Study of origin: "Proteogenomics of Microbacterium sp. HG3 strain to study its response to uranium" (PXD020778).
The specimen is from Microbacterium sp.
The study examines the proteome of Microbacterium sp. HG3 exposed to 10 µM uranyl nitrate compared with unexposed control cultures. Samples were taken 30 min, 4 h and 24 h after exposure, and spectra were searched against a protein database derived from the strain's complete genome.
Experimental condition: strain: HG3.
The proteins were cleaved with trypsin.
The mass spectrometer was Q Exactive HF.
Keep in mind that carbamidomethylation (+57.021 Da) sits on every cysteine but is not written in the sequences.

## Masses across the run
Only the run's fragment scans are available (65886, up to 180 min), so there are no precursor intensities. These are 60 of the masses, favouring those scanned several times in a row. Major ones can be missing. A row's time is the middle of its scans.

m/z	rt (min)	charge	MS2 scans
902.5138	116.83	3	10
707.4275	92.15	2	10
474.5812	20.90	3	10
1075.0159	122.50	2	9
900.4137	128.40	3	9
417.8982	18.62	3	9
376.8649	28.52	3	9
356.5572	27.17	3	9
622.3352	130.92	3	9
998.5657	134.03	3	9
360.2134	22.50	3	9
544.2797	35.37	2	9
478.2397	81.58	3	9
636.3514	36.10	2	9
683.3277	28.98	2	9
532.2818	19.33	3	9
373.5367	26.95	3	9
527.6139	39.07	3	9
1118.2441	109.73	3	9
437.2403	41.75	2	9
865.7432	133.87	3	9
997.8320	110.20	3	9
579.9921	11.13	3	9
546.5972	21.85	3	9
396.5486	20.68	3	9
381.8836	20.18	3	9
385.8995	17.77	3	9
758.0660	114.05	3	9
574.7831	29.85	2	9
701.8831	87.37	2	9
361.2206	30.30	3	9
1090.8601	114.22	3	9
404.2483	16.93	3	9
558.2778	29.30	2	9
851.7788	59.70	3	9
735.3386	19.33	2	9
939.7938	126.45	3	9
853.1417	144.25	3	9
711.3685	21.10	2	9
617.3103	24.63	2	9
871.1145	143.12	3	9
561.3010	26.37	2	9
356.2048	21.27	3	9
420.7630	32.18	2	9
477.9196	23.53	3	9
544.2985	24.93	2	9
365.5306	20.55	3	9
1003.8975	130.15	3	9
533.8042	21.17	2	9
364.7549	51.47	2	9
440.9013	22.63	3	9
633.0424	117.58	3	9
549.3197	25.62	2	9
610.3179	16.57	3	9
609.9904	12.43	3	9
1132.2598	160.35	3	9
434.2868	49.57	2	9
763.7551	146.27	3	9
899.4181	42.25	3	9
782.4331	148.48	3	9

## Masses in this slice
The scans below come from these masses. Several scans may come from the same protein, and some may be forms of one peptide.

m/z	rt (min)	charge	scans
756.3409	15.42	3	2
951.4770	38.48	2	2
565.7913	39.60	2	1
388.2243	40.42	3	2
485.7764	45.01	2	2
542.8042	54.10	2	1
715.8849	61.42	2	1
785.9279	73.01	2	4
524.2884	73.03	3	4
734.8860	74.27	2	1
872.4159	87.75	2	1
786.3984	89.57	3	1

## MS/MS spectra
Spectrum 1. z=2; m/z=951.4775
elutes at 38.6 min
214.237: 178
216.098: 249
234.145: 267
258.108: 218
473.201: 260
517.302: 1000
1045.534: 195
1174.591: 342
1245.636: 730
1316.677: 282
What each peak is: 517.302 = y5, 1245.636 = y12, 1174.591 = y11, 1316.677 = y13, 234.145 = y2, 473.201 = b4, 216.098 = b2, 258.108 = int. QE
Match: SQQELAAEEGITQPSVSK
Confidence: 0.90
Source protein: SatD family protein (NMQ05_06710, A0ACD4BA22, Microbacterium maritypicum)

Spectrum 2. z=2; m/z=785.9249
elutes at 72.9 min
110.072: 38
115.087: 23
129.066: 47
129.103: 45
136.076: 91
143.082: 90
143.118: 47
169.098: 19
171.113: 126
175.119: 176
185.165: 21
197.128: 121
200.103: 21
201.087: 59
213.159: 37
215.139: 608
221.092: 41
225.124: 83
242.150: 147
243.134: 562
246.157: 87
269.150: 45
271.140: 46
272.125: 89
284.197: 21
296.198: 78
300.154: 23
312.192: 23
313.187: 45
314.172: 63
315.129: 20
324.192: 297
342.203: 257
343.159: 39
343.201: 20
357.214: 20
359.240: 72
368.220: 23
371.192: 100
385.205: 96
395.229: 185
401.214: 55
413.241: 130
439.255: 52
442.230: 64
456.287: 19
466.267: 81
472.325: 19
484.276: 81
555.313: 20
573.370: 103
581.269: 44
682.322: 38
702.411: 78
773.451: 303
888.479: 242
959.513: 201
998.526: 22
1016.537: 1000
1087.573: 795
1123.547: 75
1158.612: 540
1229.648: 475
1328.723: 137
What each peak is: 1016.537 = y10, 1087.573 = y11, 215.139 = a2, 243.134 = b2, 1158.612 = y12, 1229.648 = y13, 773.451 = y7, 324.192 = b3-H2O, 342.203 = b3, 888.479 = y8, 959.513 = y9, 395.229 = b4-H2O, 175.119 = y1, 242.150 = int. VAA, 1328.723 = y14, 413.241 = b4, 171.113 = int. VA, 573.370 = y5, 143.082 = int. AA, 246.157 = y2, 225.124 = b2-H2O, 484.276 = b5, 466.267 = b5-H2O, 702.411 = y6, 359.240 = y3, 201.087 = int. AE, 143.118 = int. VA-CO, 129.066 = int. AG, 271.140 = int. AAAG, 313.187 = int. VAAA, 213.159 = int. IV, 115.087 = int. AA-CO, 998.526 = y10-H2O, 185.165 = int. IV-CO, 200.103 = int. AAG, 284.197 = int. IVA, 315.129 = int. AGAD, 555.313 = b6, 472.325 = y4
Match: EIVAAAGADAETLLAR
Confidence: 0.99

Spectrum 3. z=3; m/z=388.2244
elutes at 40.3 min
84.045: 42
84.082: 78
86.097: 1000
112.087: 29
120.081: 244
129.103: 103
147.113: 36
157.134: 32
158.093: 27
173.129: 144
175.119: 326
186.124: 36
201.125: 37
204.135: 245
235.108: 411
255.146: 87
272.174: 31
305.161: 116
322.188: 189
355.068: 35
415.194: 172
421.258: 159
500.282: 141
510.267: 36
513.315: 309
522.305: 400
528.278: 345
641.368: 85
What each peak is: 86.097 = imm(L/I), 522.305 = y4, 528.278 = b4, 175.119 = y1, 120.081 = imm(F), 322.188 = y2, 415.194 = b3, 421.258 = y3, 173.129 = int. TV-CO, 500.282 = a4, 305.161 = y2-NH3, 641.368 = b5, 84.045 = imm(E-H2O), 201.125 = int. TV, 510.267 = b4-H2O, 112.087 = imm(R-NH3), 158.093 = y1-NH3
Match: EREIITVFR
Confidence: 0.99
Source protein: TetR/AcrR family transcriptional regulator (NMQ05_05460, A0ACD4B910, Microbacterium maritypicum)

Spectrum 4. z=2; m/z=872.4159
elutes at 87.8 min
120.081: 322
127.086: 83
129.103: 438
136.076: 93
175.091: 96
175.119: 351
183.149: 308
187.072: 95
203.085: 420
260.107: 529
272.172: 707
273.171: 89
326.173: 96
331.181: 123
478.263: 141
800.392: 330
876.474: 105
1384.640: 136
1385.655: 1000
What each peak is: 1385.655 = y11 isotope, 272.172 = y2, 260.107 = b3, 203.085 = b2, 175.119 = y1, 800.392 = y6, 1384.640 = y11, 175.091 = a2, 326.173 = int. PLD
Match: AMGVPLDQMPMWNPR selected as M+1
Confidence: 0.90

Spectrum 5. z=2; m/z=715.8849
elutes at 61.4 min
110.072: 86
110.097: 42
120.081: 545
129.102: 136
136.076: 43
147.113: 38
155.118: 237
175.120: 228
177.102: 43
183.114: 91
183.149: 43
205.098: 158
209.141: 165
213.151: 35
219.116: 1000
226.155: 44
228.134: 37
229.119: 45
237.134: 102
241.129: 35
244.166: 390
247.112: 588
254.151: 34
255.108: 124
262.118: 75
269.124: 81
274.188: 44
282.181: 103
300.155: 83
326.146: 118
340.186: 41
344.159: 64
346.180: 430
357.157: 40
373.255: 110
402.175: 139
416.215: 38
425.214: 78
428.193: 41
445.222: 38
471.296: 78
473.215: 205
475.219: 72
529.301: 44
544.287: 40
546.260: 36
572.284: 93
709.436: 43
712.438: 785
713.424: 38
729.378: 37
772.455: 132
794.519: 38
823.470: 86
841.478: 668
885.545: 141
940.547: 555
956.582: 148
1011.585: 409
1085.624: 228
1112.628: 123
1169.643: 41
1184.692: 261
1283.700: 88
What each peak is: 712.438 = y6, 841.478 = y7, 940.547 = y8, 120.081 = imm(F), 1011.585 = y9, 175.120 = y1, 473.215 = b6-H2O, 205.098 = b2, 402.175 = b5-H2O, 1112.628 = y10, 373.255 = y3, 572.284 = b7-H2O, 1283.700 = y13, 823.470 = y7-H2O, 300.155 = int. AVE, 262.118 = b3, 229.119 = int. VE, 274.188 = y2, 177.102 = a2, 340.186 = int. EPL, 1169.643 = y11
Match: FGGGTAVEPLEVVR
Confidence: 0.99
Source protein: Response regulator (PWF71_04550, A0AAJ6APU4, Microbacterium maritypicum)
Probable co-eluting peptide: M[Oxidation]VVEAISTINIPK/2 at m/z 715.90, with 147.113 = y1, 244.166 = y2, 247.112 = b2, 346.180 = b3, 471.296 = y4, 475.219 = b4, 546.260 = b5, 772.455 = y7, 885.545 = y8, 956.582 = y9, 1085.624 = y10, 1184.692 = y11

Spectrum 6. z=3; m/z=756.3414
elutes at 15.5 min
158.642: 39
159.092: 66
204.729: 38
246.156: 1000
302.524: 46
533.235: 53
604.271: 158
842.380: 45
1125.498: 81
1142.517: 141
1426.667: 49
What each peak is: 246.156 = y2, 604.271 = y6, 1142.517 = b11, 1125.498 = y11, 159.092 = imm(W), 533.235 = y5, 842.380 = y8
Match: SGDWVRPGEASPGETHADGDAR
Confidence: 0.60
Not ruled out: other, probability 0.40

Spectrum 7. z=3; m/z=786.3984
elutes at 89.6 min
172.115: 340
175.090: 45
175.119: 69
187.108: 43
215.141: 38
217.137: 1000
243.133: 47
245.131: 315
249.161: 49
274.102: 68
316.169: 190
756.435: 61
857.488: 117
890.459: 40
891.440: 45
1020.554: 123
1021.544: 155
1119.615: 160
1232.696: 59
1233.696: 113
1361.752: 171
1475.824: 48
What each peak is: 217.137 = a2, 245.131 = b2, 316.169 = b3, 1361.752 = y12, 1119.615 = y10, 1020.554 = y9, 857.488 = y8, 274.102 = int. SGE, 756.435 = y7, 1232.696 = y11, 243.133 = int. IE, 215.141 = int. IE-CO
Match: MIAMSGEYIEIVYTGLRPGEK
Confidence: 0.90

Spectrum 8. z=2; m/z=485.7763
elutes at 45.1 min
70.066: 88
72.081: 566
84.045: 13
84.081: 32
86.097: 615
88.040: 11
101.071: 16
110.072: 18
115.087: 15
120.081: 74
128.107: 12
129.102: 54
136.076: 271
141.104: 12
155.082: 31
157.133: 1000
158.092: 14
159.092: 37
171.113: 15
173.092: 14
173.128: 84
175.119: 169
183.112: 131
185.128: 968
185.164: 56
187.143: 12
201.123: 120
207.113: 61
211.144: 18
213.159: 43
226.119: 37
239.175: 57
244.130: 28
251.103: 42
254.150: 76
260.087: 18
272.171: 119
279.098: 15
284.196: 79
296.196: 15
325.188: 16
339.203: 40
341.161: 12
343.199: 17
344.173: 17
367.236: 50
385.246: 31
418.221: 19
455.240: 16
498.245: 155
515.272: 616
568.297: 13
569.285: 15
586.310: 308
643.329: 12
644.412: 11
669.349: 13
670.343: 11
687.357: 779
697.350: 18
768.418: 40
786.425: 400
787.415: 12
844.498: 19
What each peak is: 157.133 = a2, 185.128 = b2, 687.357 = y6, 515.272 = y4, 86.097 = imm(L/I), 72.081 = imm(V), 786.425 = y7, 586.310 = y5, 175.119 = y1, 498.245 = y4-NH3, 183.112 = int. VT-H2O, 201.123 = int. VT, 70.066 = imm(P), 173.128 = int. VT-CO, 284.196 = b3, 185.164 = int. LV-CO, 367.236 = b4-H2O, 213.159 = int. LV, 768.418 = y7-H2O, 159.092 = imm(W), 226.119 = int. APG, 385.246 = b4, 155.082 = int. PG, 418.221 = y3, 344.173 = y2-NH3, 569.285 = y5-NH3, 173.092 = int. TA, 158.092 = y1-NH3, 669.349 = y6-H2O, 341.161 = int. PGW
Match: ALVTAPGWR
Confidence: 0.99
Source protein: Biotin/lipoate A/B protein ligase family protein (PWF71_15000, A0AAJ5VAB9, Microbacterium maritypicum)

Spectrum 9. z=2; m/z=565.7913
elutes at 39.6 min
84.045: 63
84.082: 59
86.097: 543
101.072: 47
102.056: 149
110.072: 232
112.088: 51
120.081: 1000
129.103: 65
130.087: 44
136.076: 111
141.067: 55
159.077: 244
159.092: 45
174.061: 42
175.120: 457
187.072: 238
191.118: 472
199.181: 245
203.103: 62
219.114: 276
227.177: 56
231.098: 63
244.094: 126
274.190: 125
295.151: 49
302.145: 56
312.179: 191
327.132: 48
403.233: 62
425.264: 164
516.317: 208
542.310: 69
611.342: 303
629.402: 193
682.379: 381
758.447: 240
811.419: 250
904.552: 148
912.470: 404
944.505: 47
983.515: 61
What each peak is: 120.081 = imm(F), 86.097 = imm(L/I), 191.118 = a2, 175.120 = y1, 912.470 = y7, 682.379 = y5, 611.342 = y4, 219.114 = b2, 811.419 = y6, 110.072 = imm(H), 312.179 = y2, 425.264 = y3, 102.056 = imm(E), 84.045 = imm(E-H2O), 231.098 = int. TE, 203.103 = int. TE-CO, 983.515 = y8, 112.088 = imm(R-NH3), 295.151 = y2-NH3, 159.092 = imm(W)
Match: FATEAWLHR
Confidence: 0.99
Source protein: Biotin/lipoate A/B protein ligase family protein (PWF71_15000, A0AAJ5VAB9, Microbacterium maritypicum)

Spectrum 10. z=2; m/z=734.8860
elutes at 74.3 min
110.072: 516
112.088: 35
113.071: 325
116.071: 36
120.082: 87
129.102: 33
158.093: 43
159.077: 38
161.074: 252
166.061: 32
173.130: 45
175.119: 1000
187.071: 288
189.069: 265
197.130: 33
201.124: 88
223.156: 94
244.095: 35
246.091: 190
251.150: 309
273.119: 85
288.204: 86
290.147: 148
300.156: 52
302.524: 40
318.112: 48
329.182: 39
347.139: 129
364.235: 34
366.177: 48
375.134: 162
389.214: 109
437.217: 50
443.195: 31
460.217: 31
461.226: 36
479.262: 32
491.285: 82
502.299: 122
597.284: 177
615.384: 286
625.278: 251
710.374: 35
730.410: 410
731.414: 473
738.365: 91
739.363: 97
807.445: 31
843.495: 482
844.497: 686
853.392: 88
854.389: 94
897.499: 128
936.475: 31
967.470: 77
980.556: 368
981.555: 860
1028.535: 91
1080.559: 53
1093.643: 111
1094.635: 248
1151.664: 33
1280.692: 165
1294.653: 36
What each peak is: 175.119 = y1, 981.555 = y8 isotope, 844.497 = y7 isotope, 110.072 = imm(H), 843.495 = y7, 731.414 = y6 isotope, 730.410 = y6, 980.556 = y8, 251.150 = int. LH, 187.071 = int. GE, 615.384 = y5, 189.069 = b2, 161.074 = a2, 625.278 = b6, 246.091 = b3, 597.284 = a6, 375.134 = b4, 290.147 = y2, 347.139 = a4, 502.299 = y4, 1093.643 = y9, 389.214 = y3, 739.363 = b7 isotope, 854.389 = b8 isotope, 223.156 = int. LH-CO, 738.365 = b7, 853.392 = b8, 273.119 = y2-NH3, 300.156 = int. GEL, 437.217 = int. GELH, 318.112 = int. MGE, 366.177 = int. HLD, 158.093 = y1-NH3, 159.077 = int. GE-CO, 112.088 = imm(R-NH3), 364.235 = int. LHL, 479.262 = int. LHLD
Match: GMGELHLDILVDR selected as M+1
Confidence: 0.90
Source protein: Elongation factor G (fusA, A0A4Y4B0X9, Microbacterium maritypicum)

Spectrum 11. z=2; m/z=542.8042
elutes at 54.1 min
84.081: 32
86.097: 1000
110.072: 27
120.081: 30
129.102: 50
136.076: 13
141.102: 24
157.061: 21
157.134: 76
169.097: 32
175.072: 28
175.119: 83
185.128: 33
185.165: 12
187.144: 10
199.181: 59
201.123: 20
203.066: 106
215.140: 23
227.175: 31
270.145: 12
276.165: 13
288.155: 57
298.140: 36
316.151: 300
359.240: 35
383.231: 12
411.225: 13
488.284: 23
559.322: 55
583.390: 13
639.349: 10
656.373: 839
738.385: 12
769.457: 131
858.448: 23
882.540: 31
What each peak is: 86.097 = imm(L/I), 656.373 = y6, 316.151 = b3, 769.457 = y7, 203.066 = b2, 175.119 = y1, 157.134 = int. LA-CO, 199.181 = int. IL-CO, 288.155 = a3, 559.322 = y5, 298.140 = b3-H2O, 359.240 = y3, 185.128 = int. LA, 169.097 = int. PA, 882.540 = y8, 227.175 = int. IL, 175.072 = a2, 141.102 = int. PA-CO, 488.284 = y4, 411.225 = b4-H2O, 639.349 = y6-NH3
Match: SDILPAELAR
Confidence: 0.99
Source protein: Isoprenyl transferase (NMQ05_12120, A0ACD4BAP9, Microbacterium maritypicum)

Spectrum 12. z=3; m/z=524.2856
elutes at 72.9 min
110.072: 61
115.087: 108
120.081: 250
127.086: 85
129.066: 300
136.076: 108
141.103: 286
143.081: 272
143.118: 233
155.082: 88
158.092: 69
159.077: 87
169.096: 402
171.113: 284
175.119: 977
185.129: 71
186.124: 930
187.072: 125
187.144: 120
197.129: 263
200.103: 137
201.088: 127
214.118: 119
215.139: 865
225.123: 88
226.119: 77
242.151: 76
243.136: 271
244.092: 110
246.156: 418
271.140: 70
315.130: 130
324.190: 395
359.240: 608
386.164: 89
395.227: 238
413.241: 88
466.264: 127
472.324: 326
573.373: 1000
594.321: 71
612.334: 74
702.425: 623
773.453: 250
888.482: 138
The same neutral mass as scan 2, in a different charge state and at about the same time. Recurring here: scan 2's y1, y2, y3, y4, y5, y6, y7 and y8.
What each peak is: 573.373 = y5, 175.119 = y1, 215.139 = a2, 702.425 = y6, 359.240 = y3, 246.156 = y2, 324.190 = b3-H2O, 472.324 = y4, 129.066 = int. AG, 171.113 = int. VA, 143.081 = int. AA, 243.136 = b2, 773.453 = y7, 395.227 = b4-H2O, 143.118 = int. VA-CO, 888.482 = y8, 200.103 = int. AAG, 315.130 = int. AGAD, 201.088 = int. AE, 466.264 = b5-H2O, 187.072 = int. AD, 214.118 = int. AAA, 244.092 = int. GAD, 115.087 = int. AA-CO, 413.241 = b4, 225.123 = b2-H2O, 159.077 = int. AD-CO, 242.151 = int. VAA, 612.334 = b7, 185.129 = int. LA, 594.321 = b7-H2O, 271.140 = int. AAAG, 158.092 = y1-NH3
Match: EIVAAAGADAETLLAR
Confidence: 0.99

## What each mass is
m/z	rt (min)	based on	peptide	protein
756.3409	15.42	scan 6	SGDWVRPGEASPGETHADGDAR (uncertain)	-
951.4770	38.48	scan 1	SQQELAAEEGITQPSVSK	SatD family protein (A0ACD4BA22)
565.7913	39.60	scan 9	FATEAWLHR	Biotin/lipoate A/B protein ligase family protein (A0AAJ5VAB9)
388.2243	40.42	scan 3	EREIITVFR	TetR/AcrR family transcriptional regulator (A0ACD4B910)
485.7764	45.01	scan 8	ALVTAPGWR	Biotin/lipoate A/B protein ligase family protein (A0AAJ5VAB9)
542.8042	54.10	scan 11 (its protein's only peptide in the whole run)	SDILPAELAR	Isoprenyl transferase (A0ACD4BAP9) (rests on one peptide)
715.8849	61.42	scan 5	FGGGTAVEPLEVVR	Response regulator (A0AAJ6APU4)
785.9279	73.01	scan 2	EIVAAAGADAETLLAR	-
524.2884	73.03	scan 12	EIVAAAGADAETLLAR	-
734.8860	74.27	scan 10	GMGELHLDILVDR selected as M+1	fusA
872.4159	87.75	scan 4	AMGVPLDQMPMWNPR selected as M+1	-
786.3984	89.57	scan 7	MIAMSGEYIEIVYTGLRPGEK	-

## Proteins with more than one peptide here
- Scans 8 and 9: 2 peptides of Biotin/lipoate A/B protein ligase family protein (PWF71_15000, A0AAJ5VAB9, Microbacterium maritypicum). These scans cover residues 89-97 and 339-347 of its 349 residues.